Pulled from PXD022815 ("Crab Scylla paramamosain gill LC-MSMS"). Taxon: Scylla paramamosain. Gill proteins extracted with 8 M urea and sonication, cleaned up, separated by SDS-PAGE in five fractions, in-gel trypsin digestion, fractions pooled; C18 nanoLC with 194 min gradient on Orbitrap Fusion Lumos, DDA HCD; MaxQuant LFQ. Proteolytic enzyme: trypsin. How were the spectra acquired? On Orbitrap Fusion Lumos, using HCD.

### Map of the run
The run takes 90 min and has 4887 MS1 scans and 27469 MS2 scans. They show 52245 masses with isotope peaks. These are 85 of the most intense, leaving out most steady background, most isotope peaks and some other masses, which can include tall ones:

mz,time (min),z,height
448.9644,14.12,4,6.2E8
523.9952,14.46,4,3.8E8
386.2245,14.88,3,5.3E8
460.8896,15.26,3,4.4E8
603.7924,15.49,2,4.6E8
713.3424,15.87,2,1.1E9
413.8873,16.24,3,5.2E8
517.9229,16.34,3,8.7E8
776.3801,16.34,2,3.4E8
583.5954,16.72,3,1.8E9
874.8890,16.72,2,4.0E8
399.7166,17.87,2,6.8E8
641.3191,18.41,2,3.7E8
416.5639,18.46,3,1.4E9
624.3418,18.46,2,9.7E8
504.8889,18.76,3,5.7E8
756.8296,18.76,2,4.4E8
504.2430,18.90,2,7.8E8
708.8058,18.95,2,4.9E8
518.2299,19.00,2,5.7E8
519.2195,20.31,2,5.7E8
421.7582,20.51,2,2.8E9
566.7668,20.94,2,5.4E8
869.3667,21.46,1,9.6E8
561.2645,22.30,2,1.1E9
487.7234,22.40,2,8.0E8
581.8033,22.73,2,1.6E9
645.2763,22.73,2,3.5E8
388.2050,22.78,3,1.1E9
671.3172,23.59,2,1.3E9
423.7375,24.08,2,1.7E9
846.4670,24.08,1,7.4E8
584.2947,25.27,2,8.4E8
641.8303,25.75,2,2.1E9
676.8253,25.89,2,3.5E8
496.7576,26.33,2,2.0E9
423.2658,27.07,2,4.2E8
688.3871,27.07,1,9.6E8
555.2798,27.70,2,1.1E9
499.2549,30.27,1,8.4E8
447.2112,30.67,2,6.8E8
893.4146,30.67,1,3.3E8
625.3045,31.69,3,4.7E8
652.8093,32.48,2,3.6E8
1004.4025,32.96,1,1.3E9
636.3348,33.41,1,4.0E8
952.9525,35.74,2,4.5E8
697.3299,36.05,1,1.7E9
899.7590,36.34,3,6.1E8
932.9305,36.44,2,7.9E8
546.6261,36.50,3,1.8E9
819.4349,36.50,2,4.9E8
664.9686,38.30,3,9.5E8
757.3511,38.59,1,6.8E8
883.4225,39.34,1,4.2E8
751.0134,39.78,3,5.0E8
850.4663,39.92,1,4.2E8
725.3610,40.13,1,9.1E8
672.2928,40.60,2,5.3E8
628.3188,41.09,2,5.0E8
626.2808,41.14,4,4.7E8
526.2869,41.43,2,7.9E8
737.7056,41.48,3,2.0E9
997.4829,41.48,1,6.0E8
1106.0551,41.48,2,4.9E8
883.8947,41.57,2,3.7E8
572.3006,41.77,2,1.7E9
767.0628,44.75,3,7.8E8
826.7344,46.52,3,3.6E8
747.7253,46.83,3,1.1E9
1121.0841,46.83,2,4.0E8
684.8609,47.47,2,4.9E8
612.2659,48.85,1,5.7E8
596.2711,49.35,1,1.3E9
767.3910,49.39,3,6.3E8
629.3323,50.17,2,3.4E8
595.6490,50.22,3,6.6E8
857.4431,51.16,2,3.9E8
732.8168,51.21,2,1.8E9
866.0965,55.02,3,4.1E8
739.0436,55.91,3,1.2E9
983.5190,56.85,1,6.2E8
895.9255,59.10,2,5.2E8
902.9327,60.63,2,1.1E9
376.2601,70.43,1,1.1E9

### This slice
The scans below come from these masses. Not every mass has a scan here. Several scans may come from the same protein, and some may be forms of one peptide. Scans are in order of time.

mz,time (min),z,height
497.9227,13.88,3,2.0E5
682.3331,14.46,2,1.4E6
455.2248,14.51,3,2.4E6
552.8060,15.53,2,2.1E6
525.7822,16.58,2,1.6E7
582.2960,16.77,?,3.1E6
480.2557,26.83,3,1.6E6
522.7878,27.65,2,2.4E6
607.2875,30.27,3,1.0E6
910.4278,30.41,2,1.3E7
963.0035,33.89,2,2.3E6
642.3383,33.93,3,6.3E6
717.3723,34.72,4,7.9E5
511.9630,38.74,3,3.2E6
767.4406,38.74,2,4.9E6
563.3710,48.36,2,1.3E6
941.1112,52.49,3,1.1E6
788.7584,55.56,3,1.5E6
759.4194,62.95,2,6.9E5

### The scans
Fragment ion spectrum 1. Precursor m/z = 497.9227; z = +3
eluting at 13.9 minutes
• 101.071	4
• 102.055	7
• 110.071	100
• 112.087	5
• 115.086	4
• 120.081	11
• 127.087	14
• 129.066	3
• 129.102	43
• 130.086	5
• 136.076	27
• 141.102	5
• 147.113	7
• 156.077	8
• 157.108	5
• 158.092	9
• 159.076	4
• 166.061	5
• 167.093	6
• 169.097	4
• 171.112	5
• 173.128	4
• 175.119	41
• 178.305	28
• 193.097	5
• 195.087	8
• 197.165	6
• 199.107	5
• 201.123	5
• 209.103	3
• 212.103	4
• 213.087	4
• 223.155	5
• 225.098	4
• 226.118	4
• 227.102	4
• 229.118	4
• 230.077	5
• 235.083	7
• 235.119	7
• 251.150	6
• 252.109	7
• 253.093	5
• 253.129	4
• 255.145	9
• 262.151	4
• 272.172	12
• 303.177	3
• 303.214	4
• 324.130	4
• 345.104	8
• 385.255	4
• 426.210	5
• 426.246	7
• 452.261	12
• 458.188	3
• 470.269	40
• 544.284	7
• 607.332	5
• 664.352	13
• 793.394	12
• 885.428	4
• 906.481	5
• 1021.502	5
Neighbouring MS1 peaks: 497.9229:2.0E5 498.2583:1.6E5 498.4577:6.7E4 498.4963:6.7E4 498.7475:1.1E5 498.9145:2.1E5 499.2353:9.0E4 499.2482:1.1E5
Explained peaks:
* 175.12 = y1 +R
* 272.17 = y2 +P
* 470.27 = y4 +PT
* 607.33 = y5 +H
* 664.35 = y6 +G
* 793.39 = y7 +E
* 906.48 = y8 +L
* 1021.50 = y9 +D
* 885.43 = b8
* 157.11 = y1-H2O
* 158.09 = y1-NH3
* 255.15 = y2-NH3
* 452.26 = y4-H2O
* 167.09 = int GH-CO
* 171.11 = int PT-CO
* 195.09 = int GH
* 199.11 = int PT
* 201.12 = int ID-CO
* 229.12 = int ID
* 230.08 = int DN
* 235.12 = int HP
* 324.13 = int EGH
* 345.10 = int DND
* 458.19 = int IDND
* 102.06 = E immonium
* 110.07 = H immonium
* 112.09 = R-NH3 immonium
Best candidate: KIDNDLEGHPTPR
Conf.: very high
Protein: transketolase (O3P69_006009, A0AAW0U555)

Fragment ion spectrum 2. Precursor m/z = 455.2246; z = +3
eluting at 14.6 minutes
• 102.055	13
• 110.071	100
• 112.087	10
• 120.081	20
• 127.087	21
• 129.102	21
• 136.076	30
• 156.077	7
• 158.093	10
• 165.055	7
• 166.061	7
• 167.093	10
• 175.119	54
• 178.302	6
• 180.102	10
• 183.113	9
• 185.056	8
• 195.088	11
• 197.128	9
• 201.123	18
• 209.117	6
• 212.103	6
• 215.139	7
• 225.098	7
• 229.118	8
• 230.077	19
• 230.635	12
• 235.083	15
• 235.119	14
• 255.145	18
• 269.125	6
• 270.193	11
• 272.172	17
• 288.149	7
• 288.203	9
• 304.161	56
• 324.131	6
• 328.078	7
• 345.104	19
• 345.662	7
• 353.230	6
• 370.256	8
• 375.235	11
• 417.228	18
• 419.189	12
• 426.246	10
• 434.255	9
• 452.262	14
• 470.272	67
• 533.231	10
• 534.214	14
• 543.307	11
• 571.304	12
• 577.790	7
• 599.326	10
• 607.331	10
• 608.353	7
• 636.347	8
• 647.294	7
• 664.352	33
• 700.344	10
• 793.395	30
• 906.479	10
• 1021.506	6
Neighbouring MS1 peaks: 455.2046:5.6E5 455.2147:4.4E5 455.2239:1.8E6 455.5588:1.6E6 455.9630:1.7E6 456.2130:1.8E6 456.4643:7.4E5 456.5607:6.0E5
Compared with scan 1, this peptide measures about 128.09 Da lighter. Shared peaks include scan 1's y1, y2, y4, y5, y6, y7, y8 and y9.
Explained peaks:
* 175.12 = y1 +R
* 272.17 = y2 +P
* 470.27 = y4 +PT
* 607.33 = y5 +H
* 664.35 = y6 +G
* 793.40 = y7 +E
* 906.48 = y8 +L
* 1021.51 = y9 +D
* 229.12 = b2 +ID
* 158.09 = y1-NH3
* 255.15 = y2-NH3
* 452.26 = y4-H2O
* 201.12 = a2
* 167.09 = int GH-CO
* 195.09 = int GH
* 230.08 = int DN
* 235.12 = int HP
* 324.13 = int EGH
* 345.10 = int DND
* 102.06 = E immonium
* 110.07 = H immonium
* 112.09 = R-NH3 immonium
Best candidate: IDNDLEGHPTPR
Conf.: very high
Protein: transketolase (O3P69_006009, A0AAW0U555)

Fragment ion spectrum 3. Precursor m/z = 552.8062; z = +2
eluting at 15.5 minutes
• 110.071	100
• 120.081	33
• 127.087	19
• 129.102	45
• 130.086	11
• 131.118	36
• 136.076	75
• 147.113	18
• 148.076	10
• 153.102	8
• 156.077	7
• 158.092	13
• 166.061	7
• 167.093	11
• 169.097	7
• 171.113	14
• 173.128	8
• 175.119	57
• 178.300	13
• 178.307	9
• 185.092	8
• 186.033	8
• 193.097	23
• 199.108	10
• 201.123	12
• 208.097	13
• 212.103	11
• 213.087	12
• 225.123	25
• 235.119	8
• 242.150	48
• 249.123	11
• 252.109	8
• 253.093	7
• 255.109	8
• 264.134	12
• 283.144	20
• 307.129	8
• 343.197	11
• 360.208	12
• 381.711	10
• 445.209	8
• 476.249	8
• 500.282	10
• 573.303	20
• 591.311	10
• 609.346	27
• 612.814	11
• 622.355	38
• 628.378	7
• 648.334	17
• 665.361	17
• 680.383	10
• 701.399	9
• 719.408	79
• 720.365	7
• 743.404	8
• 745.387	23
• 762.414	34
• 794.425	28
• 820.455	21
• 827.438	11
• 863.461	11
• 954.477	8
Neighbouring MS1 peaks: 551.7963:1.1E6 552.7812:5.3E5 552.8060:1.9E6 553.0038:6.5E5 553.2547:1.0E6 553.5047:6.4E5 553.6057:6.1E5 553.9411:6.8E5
Explained peaks:
* 147.11 = y1 +K
* 665.36 = y5
* 762.41 = y6 +P
* 381.71 = y6++
* 863.46 = y7 +T
* 242.15 = b2 +LQ
* 343.20 = b3 +T
* 129.10 = y1-H2O
* 130.09 = y1-NH3
* 648.33 = y5-NH3
* 745.39 = y6-NH3
* 225.12 = b2-NH3
* 445.21 = int PPSY
* 136.08 = Y immonium
Best candidate: LQTPPSYK(carb)K
Conf.: high
Protein: transketolase (O3P69_006009, A0AAW0U555)

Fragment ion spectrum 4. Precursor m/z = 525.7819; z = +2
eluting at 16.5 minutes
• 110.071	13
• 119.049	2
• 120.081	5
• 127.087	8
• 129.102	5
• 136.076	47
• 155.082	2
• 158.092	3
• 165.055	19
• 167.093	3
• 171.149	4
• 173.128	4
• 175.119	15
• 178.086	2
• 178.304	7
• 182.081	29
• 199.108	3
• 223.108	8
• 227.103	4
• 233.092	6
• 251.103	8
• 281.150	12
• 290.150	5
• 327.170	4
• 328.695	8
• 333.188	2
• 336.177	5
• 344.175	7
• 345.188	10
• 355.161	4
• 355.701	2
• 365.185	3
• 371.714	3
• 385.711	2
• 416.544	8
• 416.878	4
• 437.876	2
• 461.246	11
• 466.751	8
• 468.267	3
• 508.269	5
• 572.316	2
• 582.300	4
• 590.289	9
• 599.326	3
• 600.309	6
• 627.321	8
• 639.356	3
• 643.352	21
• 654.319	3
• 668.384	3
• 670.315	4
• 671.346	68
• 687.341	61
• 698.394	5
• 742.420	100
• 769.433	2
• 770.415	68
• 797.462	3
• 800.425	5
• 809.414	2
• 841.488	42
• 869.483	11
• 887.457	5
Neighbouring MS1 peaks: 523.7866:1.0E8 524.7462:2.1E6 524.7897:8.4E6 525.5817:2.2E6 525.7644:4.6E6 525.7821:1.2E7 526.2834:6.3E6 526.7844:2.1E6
Explained peaks:
* 182.08 = y1 +Y
* 281.15 = y2 +V
* 345.19 = b3 +TSR
* 600.31 = b6 +PGT
* 671.35 = b7 +A
* 336.18 = b7++
* 770.42 = b8 +V
* 385.71 = b8++
* 869.48 = b9 +V
* 582.30 = b6-H2O
* 654.32 = b7-NH3
* 327.17 = b7-H2O++
* 572.32 = a6
* 643.35 = a7
* 742.42 = a8
* 841.49 = a9
* 136.08 = Y immonium
Best candidate: TSRPGTAVVY
Conf.: very high
Protein: transketolase (O3P69_006009, A0AAW0U555)

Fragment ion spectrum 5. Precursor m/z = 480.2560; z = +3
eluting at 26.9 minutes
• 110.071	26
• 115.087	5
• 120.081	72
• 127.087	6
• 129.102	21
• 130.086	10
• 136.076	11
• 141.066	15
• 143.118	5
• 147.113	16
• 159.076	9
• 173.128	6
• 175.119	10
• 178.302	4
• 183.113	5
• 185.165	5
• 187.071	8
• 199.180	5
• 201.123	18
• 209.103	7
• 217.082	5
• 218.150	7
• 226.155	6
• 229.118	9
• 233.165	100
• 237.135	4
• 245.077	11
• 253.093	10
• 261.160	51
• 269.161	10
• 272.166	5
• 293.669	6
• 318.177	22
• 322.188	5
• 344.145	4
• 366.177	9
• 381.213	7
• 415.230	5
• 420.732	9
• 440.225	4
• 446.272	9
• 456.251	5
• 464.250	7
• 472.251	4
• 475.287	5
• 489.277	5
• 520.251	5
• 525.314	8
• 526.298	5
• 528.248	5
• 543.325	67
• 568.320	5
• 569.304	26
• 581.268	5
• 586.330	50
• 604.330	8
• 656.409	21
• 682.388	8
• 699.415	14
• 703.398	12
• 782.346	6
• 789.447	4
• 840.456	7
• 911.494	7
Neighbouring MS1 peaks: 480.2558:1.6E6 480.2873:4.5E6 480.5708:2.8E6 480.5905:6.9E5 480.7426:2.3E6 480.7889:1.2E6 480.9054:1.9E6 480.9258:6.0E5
Explained peaks:
* 147.11 = y1 +K
* 475.29 = y4 +SQI
* 604.33 = y5 +E
* 703.40 = y6 +V
* 840.46 = y7 +H
* 420.73 = y7++
* 911.49 = y8 +A
* 456.25 = y8++
* 187.07 = b2 +AD
* 129.10 = y1-H2O
* 130.09 = y1-NH3
* 159.08 = a2
* 322.19 = int IAH
* 344.15 = int DEV
* 366.18 = int HVE
* 110.07 = H immonium
Best candidate: ADEVIAHVESQIK
Conf.: very high
Protein: transketolase (O3P69_006009, A0AAW0U555)

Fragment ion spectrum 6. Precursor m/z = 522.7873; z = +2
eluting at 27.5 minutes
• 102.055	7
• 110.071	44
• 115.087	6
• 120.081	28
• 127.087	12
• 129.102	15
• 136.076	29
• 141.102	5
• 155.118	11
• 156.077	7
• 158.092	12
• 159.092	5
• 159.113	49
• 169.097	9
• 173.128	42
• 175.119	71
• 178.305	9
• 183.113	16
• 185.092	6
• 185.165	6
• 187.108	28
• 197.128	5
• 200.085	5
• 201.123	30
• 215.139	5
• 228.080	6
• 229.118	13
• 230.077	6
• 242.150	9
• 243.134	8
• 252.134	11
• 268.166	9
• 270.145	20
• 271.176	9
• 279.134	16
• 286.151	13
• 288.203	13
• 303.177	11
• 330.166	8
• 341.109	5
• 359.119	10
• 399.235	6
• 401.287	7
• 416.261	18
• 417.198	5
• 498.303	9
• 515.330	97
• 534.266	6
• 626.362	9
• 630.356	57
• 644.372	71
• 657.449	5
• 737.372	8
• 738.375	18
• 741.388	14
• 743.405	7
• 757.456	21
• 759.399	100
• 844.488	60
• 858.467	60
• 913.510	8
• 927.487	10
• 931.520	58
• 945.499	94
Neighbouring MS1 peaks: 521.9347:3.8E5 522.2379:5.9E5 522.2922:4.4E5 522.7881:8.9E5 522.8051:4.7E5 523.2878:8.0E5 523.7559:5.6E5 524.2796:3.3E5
Explained peaks:
* 175.12 = y1 +R
* 288.20 = y2 +L
* 416.26 = y3 +Q
* 515.33 = y4 +V
* 630.36 = y5 +D
* 858.47 = y7 +LD
* 945.50 = y8 +S
* 187.11 = b2 +VS
* 158.09 = y1-NH3
* 271.18 = y2-NH3
* 399.24 = y3-NH3
* 498.30 = y4-NH3
* 927.49 = y8-H2O
* 169.10 = b2-H2O
* 159.11 = a2
Best candidate: VSLDDVQLR
Conf.: very high
Protein: GDP/GTP exchange factor Sec2 N-terminal domain-containing protein (O3P69_008747, A0AAW0SLF9)

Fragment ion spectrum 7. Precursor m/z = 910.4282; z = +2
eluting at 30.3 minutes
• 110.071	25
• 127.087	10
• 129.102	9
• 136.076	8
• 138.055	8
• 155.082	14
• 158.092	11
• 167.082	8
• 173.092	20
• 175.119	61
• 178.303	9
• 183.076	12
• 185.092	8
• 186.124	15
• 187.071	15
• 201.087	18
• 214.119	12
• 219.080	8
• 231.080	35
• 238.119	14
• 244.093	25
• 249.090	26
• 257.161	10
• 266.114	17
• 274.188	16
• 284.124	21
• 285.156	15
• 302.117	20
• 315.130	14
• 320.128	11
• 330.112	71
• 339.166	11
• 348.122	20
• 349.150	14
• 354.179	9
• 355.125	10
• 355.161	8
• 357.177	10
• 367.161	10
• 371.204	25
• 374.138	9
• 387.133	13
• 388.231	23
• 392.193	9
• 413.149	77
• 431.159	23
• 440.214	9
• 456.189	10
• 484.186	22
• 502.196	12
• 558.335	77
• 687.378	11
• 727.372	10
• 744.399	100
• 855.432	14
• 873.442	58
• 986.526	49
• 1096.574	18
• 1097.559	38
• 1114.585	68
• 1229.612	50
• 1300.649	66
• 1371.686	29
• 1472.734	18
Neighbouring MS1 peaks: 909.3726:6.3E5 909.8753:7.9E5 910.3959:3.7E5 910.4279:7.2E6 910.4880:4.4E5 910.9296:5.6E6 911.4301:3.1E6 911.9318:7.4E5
Explained peaks:
* 175.12 = y1 +R
* 274.19 = y2 +V
* 388.23 = y3 +N
* 558.34 = y5 +GI
* 687.38 = y6 +E
* 744.40 = y7 +G
* 873.44 = y8 +E
* 986.53 = y9 +L
* 1114.59 = y10 +Q
* 1229.61 = y11 +D
* 1300.65 = y12 +A
* 1371.69 = y13 +A
* 1472.73 = y14 +T
* 201.09 = b2 +EA
* 348.12 = b3 +M(ox)
* 158.09 = y1-NH3
* 257.16 = y2-NH3
* 371.20 = y3-NH3
* 727.37 = y7-NH3
* 855.43 = y8-H2O
* 1096.57 = y10-H2O
* 1097.56 = y10-NH3
* 183.08 = b2-H2O
* 284.12 = b3-CH4SO
* 330.11 = b3-H2O
* 431.16 = b4-H2O
* 502.20 = b5-H2O
* 173.09 = a2
* 320.13 = a3
* 186.12 = int NV-CO
* 187.07 = int AD
* 214.12 = int NV
* 219.08 = int AM(ox)
* 231.08 = int M(ox)T-H2O
* 244.09 = int DQ
* 249.09 = int M(ox)T
* 285.16 = int GIN
* 315.13 = int ADQ
* 357.18 = int DQL
Best candidate: EAM(ox)TAADQLEGEGINVR
Conf.: very high
Protein: transketolase (O3P69_006009, A0AAW0U555)

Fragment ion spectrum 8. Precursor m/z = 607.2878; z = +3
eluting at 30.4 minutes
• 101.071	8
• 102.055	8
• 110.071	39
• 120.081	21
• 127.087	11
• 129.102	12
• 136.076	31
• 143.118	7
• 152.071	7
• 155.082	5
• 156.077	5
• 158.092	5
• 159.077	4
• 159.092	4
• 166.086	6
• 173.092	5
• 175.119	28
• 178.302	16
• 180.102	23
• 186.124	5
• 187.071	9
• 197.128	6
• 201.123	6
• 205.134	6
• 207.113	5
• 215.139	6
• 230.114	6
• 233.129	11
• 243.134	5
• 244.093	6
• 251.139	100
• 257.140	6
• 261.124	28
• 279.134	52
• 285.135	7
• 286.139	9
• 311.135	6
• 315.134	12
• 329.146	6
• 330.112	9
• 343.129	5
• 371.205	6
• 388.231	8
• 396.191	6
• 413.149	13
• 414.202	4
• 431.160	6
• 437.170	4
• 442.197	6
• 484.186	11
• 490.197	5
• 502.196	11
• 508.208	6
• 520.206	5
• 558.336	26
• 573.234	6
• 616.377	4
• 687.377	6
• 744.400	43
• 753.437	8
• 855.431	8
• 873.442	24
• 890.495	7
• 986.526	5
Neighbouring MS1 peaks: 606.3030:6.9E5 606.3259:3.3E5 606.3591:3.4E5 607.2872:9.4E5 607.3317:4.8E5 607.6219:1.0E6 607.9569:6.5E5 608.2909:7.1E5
Same neutral mass as scan 7, at another charge and at about the same time. Recurring here: scan 7's y1, y3, y5, y6, y7, y8 and y9.
Explained peaks:
* 175.12 = y1 +R
* 388.23 = y3 +NV
* 558.34 = y5 +GI
* 687.38 = y6 +E
* 744.40 = y7 +G
* 873.44 = y8 +E
* 986.53 = y9 +L
* 520.21 = b5
* 158.09 = y1-NH3
* 371.21 = y3-NH3
* 855.43 = y8-H2O
* 330.11 = b3-H2O
* 431.16 = b4-H2O
* 502.20 = b5-H2O
* 573.23 = b6-H2O
* 102.06 = a1
* 173.09 = a2
* 244.09 = int GEG
* 101.07 = Q immonium
Best candidate: EAM(ox)TAADQLEGEGINVR
Conf.: very high
Protein: transketolase (O3P69_006009, A0AAW0U555)

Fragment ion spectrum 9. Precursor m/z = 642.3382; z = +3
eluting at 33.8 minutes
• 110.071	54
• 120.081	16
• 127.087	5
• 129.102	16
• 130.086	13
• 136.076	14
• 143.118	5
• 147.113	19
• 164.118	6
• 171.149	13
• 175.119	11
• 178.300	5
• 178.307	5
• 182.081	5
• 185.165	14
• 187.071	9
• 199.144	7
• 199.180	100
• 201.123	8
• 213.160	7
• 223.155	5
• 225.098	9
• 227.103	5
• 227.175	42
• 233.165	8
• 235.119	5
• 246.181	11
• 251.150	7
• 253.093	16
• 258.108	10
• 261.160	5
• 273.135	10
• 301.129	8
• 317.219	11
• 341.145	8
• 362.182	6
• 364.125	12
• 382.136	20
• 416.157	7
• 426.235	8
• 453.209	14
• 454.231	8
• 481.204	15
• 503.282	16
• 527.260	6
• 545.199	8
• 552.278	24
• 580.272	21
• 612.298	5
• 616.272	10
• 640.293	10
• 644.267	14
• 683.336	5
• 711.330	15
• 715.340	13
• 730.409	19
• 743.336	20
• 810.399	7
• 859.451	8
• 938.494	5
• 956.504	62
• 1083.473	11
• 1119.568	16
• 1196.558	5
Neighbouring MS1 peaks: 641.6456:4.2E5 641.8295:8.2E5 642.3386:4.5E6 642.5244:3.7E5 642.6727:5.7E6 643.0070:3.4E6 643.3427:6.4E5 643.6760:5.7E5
Explained peaks:
* 147.11 = y1 +K
* 246.18 = y2 +V
* 317.22 = y3 +A
* 503.28 = y5 +GE
* 730.41 = y8 +GGI
* 859.45 = y9 +E
* 956.50 = y10 +P
* 1119.57 = y11 +Y
* 227.18 = b2 +II
* 129.10 = y1-H2O
* 130.09 = y1-NH3
* 938.49 = y10-H2O
* 199.18 = a2
* 171.15 = int VV-CO
* 185.17 = int IV-CO
* 187.07 = int EG
* 199.14 = int VV
* 213.16 = int IV
* 225.10 = int DH-CO
* 227.10 = int PE
* 253.09 = int DH
* 258.11 = int GEA
* 273.14 = int HY-CO
* 301.13 = int HY
* 341.15 = int PEGG
* 364.13 = int EDH-H2O
* 382.14 = int EDH
* 416.16 = int DHY
* 454.23 = int PEGGI
* 481.20 = int VEDH
* 545.20 = int EDHY
* 110.07 = H immonium
* 136.08 = Y immonium
Best candidate: IIVVEDHYPEGGIGEAVK
Conf.: very high
Protein: transketolase (O3P69_006009, A0AAW0U555)

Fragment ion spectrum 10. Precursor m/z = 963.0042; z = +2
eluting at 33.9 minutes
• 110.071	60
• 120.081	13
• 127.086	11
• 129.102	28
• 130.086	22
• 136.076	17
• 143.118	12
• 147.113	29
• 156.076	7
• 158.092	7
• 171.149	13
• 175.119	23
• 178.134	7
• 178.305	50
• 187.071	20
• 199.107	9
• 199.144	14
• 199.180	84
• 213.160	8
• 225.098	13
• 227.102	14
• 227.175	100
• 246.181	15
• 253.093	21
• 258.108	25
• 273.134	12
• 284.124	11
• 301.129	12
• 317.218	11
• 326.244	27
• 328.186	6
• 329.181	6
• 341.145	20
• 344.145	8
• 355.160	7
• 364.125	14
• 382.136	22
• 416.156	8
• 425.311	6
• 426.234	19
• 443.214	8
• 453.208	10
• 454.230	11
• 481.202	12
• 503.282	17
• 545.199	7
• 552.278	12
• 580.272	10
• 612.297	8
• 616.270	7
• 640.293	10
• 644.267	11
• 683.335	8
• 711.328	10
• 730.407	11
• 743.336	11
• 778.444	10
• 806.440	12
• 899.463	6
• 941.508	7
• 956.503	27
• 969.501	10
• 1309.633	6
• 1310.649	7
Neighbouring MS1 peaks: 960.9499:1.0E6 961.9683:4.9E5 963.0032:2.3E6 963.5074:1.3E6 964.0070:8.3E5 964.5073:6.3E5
Same neutral mass as scan 9, at another charge and at about the same time. Recurring here: scan 9's b2, y1, y2, y3, y5, y8 and y10.
Explained peaks:
* 147.11 = y1 +K
* 246.18 = y2 +V
* 317.22 = y3 +A
* 503.28 = y5 +GE
* 730.41 = y8 +GGI
* 956.50 = y10 +PE
* 227.18 = b2 +II
* 326.24 = b3 +V
* 425.31 = b4 +V
* 806.44 = b7 +EDH
* 969.50 = b8 +Y
* 1309.63 = b12
* 129.10 = y1-H2O
* 130.09 = y1-NH3
* 199.18 = a2
* 778.44 = a7
* 941.51 = a8
* 171.15 = int VV-CO
* 187.07 = int EG
* 199.11 = int PE-CO
* 199.14 = int VV
* 213.16 = int IV
* 225.10 = int DH-CO
* 227.10 = int PE
* 253.09 = int DH
* 258.11 = int GEA
* 273.13 = int HY-CO
* 284.12 = int PEG
* 301.13 = int HY
* 328.19 = int VVE
* 341.15 = int PEGG
* 344.15 = int VED
* 364.13 = int EDH-H2O
* 382.14 = int EDH
* 416.16 = int DHY
* 443.21 = int VVED
* 454.23 = int PEGGI
* 481.20 = int VEDH
* 545.20 = int EDHY
* 110.07 = H immonium
* 136.08 = Y immonium
Best candidate: IIVVEDHYPEGGIGEAVK
Conf.: very high
Protein: transketolase (O3P69_006009, A0AAW0U555)

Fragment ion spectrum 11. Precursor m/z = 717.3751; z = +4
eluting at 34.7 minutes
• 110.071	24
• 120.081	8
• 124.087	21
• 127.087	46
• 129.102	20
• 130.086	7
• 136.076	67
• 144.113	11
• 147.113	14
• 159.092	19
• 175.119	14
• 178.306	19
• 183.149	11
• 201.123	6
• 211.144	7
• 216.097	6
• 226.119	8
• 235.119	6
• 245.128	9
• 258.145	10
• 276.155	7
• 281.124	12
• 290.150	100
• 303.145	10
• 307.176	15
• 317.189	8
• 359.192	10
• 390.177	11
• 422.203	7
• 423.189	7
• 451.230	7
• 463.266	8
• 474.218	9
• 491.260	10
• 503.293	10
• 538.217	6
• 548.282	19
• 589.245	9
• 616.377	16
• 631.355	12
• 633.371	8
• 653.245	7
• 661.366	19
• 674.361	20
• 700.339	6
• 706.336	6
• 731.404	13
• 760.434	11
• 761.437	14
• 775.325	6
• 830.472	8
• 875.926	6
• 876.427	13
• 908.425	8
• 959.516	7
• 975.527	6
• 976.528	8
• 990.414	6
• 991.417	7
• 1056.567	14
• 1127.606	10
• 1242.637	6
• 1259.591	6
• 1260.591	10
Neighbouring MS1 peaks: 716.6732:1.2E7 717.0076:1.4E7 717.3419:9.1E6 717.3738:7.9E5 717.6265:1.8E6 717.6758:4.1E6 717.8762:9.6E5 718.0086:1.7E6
Explained peaks:
* 175.12 = y1 +R
* 503.29 = y4 +TNI
* 616.38 = y5 +I
* 731.40 = y6 +D
* 830.47 = y7 +V
* 959.52 = y8 +E
* 1056.57 = y9 +P
* 1127.61 = y10 +A
* 1242.64 = y11 +D
* 876.43 = b9-NH3
* 110.07 = H immonium
Best candidate: NSGPNNLVPQKPLHQDAPEVDITNIR
Conf.: high
Protein: transketolase (O3P69_006009, A0AAW0U555)

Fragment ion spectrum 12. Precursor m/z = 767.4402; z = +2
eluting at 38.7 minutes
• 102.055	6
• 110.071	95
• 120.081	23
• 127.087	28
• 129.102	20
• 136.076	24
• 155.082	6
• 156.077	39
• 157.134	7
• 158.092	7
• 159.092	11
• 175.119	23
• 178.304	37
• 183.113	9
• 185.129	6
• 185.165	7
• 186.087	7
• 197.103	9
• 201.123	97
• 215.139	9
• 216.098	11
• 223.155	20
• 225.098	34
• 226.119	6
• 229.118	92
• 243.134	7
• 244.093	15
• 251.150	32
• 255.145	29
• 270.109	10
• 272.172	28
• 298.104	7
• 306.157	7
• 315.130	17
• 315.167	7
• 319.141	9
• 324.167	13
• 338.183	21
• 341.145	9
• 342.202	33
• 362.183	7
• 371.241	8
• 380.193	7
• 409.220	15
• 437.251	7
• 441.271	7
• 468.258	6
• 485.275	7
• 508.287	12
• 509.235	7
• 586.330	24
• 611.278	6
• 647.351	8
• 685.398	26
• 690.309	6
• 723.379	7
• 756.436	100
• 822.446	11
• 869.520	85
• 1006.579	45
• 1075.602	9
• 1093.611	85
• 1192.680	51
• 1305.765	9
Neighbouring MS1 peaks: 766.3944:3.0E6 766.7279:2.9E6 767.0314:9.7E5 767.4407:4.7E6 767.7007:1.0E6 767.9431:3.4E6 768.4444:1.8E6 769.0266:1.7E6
Explained peaks:
* 175.12 = y1 +R
* 272.17 = y2 +P
* 371.24 = y3 +V
* 586.33 = y5 +TN
* 685.40 = y6 +V
* 756.44 = y7 +A
* 869.52 = y8 +L
* 1006.58 = y9 +H
* 1093.61 = y10 +S
* 1192.68 = y11 +V
* 1305.77 = y12 +I
* 229.12 = b2 +DI
* 342.20 = b3 +I
* 441.27 = b4 +V
* 158.09 = y1-NH3
* 255.15 = y2-NH3
* 468.26 = y4-NH3
* 1075.60 = y10-H2O
* 647.35 = b6-H2O
* 201.12 = a2
* 157.13 = int LA-CO
* 185.13 = int LA
* 197.10 = int SH-CO
* 216.10 = int TN
* 223.16 = int HL-CO
* 225.10 = int SH
* 251.15 = int HL
* 306.16 = int VSH-H2O
* 315.17 = int VTN
* 324.17 = int VSH
* 338.18 = int SHL
* 409.22 = int SHLA
* 437.25 = int IVSH
* 110.07 = H immonium
Best candidate: DIIVSHLAVTNVPR
Conf.: very high
Protein: transketolase (O3P69_006009, A0AAW0U555)

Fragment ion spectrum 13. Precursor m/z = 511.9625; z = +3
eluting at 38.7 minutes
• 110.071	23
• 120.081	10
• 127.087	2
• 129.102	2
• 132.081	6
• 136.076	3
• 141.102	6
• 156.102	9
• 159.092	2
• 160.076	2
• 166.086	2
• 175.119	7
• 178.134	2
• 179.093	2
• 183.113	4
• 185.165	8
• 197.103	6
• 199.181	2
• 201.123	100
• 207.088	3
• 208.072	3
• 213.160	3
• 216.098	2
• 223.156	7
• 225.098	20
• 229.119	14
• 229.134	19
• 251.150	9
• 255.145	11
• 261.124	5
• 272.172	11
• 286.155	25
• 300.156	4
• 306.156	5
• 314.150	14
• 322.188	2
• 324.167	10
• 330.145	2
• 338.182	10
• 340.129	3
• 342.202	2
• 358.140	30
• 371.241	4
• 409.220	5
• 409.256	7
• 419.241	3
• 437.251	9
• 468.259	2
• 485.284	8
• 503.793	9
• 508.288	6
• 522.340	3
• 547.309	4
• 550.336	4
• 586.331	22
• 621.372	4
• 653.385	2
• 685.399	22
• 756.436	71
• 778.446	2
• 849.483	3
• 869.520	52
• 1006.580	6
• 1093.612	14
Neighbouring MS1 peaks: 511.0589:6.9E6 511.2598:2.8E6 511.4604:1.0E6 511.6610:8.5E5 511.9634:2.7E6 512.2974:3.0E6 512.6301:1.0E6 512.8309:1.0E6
Same neutral mass as scan 12, at another charge and at about the same time. The peaks in common include that scan's y2, y3, y5, y6, y7, y8, y9 and y10.
Explained peaks:
* 175.12 = y1 +R
* 272.17 = y2 +P
* 371.24 = y3 +V
* 485.28 = y4 +N
* 586.33 = y5 +T
* 685.40 = y6 +V
* 756.44 = y7 +A
* 869.52 = y8 +L
* 1006.58 = y9 +H
* 503.79 = y9++
* 1093.61 = y10 +S
* 547.31 = y10++
* 653.39 = y12++ +IV
* 229.12 = b2 +DI
* 342.20 = b3 +I
* 778.45 = b7
* 849.48 = b8 +A
* 255.15 = y2-NH3
* 468.26 = y4-NH3
* 201.12 = a2
* 185.17 = int IV-CO
* 197.10 = int SH-CO
* 207.09 = int SH-H2O
* 213.16 = int IV
* 216.10 = int TN
* 223.16 = int HL-CO
* 225.10 = int SH
* 251.15 = int HL
* 306.16 = int VSH-H2O
* 322.19 = int HLA
* 324.17 = int VSH
* 338.18 = int SHL
* 409.22 = int SHLA
* 437.25 = int IVSH
* 110.07 = H immonium
Best candidate: DIIVSHLAVTNVPR
Conf.: very high
Protein: transketolase (O3P69_006009, A0AAW0U555)

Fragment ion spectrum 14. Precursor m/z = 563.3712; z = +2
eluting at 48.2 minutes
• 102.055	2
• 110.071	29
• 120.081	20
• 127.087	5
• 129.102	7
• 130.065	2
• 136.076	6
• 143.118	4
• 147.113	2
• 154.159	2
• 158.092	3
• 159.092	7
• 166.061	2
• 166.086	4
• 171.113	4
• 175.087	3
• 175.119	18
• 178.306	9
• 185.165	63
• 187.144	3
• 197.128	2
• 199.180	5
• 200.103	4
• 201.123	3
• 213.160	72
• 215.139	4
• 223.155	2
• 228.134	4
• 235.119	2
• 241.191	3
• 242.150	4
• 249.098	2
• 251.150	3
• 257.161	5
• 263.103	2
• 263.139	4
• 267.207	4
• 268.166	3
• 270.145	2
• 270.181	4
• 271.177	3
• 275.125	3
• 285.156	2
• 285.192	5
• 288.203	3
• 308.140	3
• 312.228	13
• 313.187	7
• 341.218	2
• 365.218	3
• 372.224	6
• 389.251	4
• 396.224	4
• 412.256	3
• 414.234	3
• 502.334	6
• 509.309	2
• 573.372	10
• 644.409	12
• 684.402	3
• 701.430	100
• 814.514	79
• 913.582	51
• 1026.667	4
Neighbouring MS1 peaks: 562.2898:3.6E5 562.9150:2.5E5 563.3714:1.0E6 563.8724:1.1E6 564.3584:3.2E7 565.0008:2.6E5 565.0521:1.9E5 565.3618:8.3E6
Explained peaks:
* 175.12 = y1 +R
* 288.20 = y2 +L
* 389.25 = y3 +T
* 502.33 = y4 +I
* 573.37 = y5 +A
* 644.41 = y6 +A
* 701.43 = y7 +G
* 814.51 = y8 +I
* 913.58 = y9 +V
* 1026.67 = y10 +L
* 213.16 = b2 +VL
* 312.23 = b3 +V
* 158.09 = y1-NH3
* 271.18 = y2-NH3
* 372.22 = y3-NH3
* 684.40 = y7-NH3
* 185.17 = a2
* 143.12 = int IG-CO
* 171.11 = int IG
* 187.14 = int IT-CO
* 197.13 = int IT-H2O
* 200.10 = int GAA
* 215.14 = int IT
* 242.15 = int IGA
* 270.18 = int VIG
* 313.19 = int IGAA
* 341.22 = int VIGA
Best candidate: VLVIGAAITLR
Conf.: very high
Protein: transketolase (O3P69_006009, A0AAW0U555)

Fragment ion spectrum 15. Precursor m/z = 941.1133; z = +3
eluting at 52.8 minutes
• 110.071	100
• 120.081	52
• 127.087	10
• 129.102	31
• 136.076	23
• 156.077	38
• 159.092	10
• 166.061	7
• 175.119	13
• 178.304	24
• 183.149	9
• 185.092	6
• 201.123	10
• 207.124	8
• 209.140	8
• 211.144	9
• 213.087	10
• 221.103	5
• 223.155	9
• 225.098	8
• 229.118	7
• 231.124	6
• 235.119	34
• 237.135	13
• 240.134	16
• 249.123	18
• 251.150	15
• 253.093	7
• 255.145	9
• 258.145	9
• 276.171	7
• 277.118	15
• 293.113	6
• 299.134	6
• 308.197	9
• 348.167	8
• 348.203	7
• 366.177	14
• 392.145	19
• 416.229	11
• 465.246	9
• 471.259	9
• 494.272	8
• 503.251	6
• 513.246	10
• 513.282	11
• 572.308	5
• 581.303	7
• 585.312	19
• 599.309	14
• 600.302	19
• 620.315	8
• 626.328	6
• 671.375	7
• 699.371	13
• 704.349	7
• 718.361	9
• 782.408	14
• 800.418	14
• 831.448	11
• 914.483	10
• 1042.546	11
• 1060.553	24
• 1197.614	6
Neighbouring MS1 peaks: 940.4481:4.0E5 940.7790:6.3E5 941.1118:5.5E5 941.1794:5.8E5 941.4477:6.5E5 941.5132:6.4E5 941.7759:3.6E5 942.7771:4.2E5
Explained peaks:
* 513.25 = b4
* 626.33 = b5 +I
* 782.41 = b7 +VG
* 129.10 = y1-H2O
* 258.15 = y2-H2O
* 366.18 = int IDH
* 465.25 = int DHIV
* 110.07 = H immonium
* 120.08 = F immonium
* 136.08 = Y immonium
* 159.09 = W immonium
Best candidate: FIDHIVGNQPDLEM(ox)ENVVEWYEK via the M+1 peak
Conf.: very low
Protein: 4-hydroxyphenylpyruvate dioxygenase (O3P69_012295, A0AAW0TD98), if the peptide is right

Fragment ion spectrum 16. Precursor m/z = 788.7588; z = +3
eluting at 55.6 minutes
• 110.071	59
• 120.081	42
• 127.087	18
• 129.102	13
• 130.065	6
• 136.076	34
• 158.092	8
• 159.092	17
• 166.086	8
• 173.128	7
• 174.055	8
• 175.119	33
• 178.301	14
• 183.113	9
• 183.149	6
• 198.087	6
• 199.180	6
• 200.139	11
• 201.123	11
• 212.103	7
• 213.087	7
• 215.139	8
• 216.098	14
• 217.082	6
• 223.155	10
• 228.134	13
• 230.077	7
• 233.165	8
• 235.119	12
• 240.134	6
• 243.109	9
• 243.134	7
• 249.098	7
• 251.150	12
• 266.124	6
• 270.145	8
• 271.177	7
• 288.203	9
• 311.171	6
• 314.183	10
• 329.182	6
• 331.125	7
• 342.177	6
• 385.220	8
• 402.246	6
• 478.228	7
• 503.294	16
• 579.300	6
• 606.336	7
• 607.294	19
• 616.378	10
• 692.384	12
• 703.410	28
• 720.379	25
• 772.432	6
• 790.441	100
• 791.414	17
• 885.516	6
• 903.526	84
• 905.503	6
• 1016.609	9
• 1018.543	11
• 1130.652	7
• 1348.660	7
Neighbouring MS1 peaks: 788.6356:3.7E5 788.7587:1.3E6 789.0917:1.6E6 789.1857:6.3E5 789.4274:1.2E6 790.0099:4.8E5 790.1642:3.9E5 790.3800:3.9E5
Explained peaks:
* 175.12 = y1 +R
* 288.20 = y2 +L
* 402.25 = y3 +N
* 503.29 = y4 +T
* 616.38 = y5 +I
* 703.41 = y6 +S
* 790.44 = y7 +S
* 903.53 = y8 +I
* 1016.61 = y9 +I
* 1130.65 = y10 +N
* 243.11 = b4
* 342.18 = b5 +V
* 607.29 = b7 +QH
* 720.38 = b8 +I
* 791.41 = b9 +A
* 1018.54 = b11 +LN
* 1348.66 = b14 +TDN
* 271.18 = y2-NH3
* 385.22 = y3-NH3
* 772.43 = y7-H2O
* 885.52 = y8-H2O
* 158.09 = a3
* 314.18 = a5
* 579.30 = a7
* 692.38 = a8
* 173.13 = int IS-CO
* 183.11 = int IS-H2O
* 198.09 = int NT-H2O
* 200.14 = int VQ-CO
* 201.12 = int IS
* 215.14 = int IT
* 216.10 = int NT
* 217.08 = int TD
* 223.16 = int HI-CO
* 228.13 = int VQ
* 230.08 = int DN
* 251.15 = int HI
* 266.12 = int QH
* 311.17 = int LNT-H2O
* 329.18 = int LNT
* 331.13 = int NTD
* 110.07 = H immonium
Best candidate: GGAGVQHIALNTDNIISSITNLR
Conf.: very high
Protein: 4-hydroxyphenylpyruvate dioxygenase (O3P69_012295, A0AAW0TD98)

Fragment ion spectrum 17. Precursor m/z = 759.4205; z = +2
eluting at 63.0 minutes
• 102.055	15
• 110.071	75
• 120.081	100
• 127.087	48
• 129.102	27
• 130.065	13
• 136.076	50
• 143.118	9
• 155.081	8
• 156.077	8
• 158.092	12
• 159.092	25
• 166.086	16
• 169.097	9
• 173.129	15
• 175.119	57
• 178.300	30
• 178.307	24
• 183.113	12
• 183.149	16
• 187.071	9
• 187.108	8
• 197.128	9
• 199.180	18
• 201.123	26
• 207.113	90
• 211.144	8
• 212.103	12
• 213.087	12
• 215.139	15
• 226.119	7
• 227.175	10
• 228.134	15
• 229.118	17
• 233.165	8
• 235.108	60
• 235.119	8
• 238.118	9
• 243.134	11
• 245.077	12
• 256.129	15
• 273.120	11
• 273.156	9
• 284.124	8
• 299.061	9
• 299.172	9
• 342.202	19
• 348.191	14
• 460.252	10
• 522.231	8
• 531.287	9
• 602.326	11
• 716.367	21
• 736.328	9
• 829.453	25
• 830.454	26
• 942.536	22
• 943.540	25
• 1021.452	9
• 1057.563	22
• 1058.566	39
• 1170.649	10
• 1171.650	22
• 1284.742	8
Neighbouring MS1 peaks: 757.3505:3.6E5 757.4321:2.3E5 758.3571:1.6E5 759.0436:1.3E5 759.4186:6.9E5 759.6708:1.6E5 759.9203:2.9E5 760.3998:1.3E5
Explained peaks:
* 175.12 = y1 +R
* 460.25 = y4 +GLD
* 531.29 = y5 +A
* 602.33 = y6 +A
* 716.37 = y7 +N
* 829.45 = y8 +L
* 942.54 = y9 +I
* 1057.56 = y10 +D
* 1170.65 = y11 +L
* 235.11 = b2 +SF
* 348.19 = b3 +L
* 158.09 = y1-NH3
* 273.12 = y2-NH3
* 207.11 = a2
* 299.17 = int LNA
* 342.20 = int LLD
* 120.08 = F immonium
* 830.45 = y8 13C
* 943.54 = y9 13C
Best candidate: SFLLDILNAAGLDR
Conf.: very high
Protein: RNA helicase (O3P69_019169, A0AAW0SWR5)

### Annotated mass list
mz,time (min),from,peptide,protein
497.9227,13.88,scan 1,KIDNDLEGHPTPR,transketolase (A0AAW0U555)
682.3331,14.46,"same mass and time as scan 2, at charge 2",IDNDLEGHPTPR,transketolase (A0AAW0U555)
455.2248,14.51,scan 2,IDNDLEGHPTPR,transketolase (A0AAW0U555)
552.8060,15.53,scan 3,LQTPPSYK(carb)K,transketolase (A0AAW0U555)
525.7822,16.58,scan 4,TSRPGTAVVY,transketolase (A0AAW0U555)
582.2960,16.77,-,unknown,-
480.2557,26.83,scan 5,ADEVIAHVESQIK,transketolase (A0AAW0U555)
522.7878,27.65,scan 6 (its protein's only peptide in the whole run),VSLDDVQLR,GDP/GTP exchange factor Sec2 N-terminal domain-containing protein (A0AAW0SLF9) (rests on one peptide)
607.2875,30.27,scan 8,EAM(ox)TAADQLEGEGINVR,transketolase (A0AAW0U555)
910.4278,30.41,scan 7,EAM(ox)TAADQLEGEGINVR,transketolase (A0AAW0U555)
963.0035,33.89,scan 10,IIVVEDHYPEGGIGEAVK,transketolase (A0AAW0U555)
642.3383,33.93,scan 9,IIVVEDHYPEGGIGEAVK,transketolase (A0AAW0U555)
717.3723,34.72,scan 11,NSGPNNLVPQKPLHQDAPEVDITNIR,transketolase (A0AAW0U555)
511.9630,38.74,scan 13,DIIVSHLAVTNVPR,transketolase (A0AAW0U555)
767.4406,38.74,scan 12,DIIVSHLAVTNVPR,transketolase (A0AAW0U555)
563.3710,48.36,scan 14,VLVIGAAITLR,transketolase (A0AAW0U555)
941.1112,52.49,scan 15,FIDHIVGNQPDLEM(ox)ENVVEWYEK via the M+1 peak (only a guess),"4-hydroxyphenylpyruvate dioxygenase (A0AAW0TD98), if the peptide is right"
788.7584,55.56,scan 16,GGAGVQHIALNTDNIISSITNLR,4-hydroxyphenylpyruvate dioxygenase (A0AAW0TD98)
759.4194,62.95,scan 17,SFLLDILNAAGLDR,RNA helicase (A0AAW0SWR5)

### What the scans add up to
- Scans 1, 2, 3, 4, 5, 7, 8, 9, 10, 11, 12, 13 and 14: 10 peptides of transketolase (O3P69_006009, A0AAW0U555). These scans cover residues 111-123, 278-325, 486-495, 517-544, 570-587 and 595-608 of its 636 residues.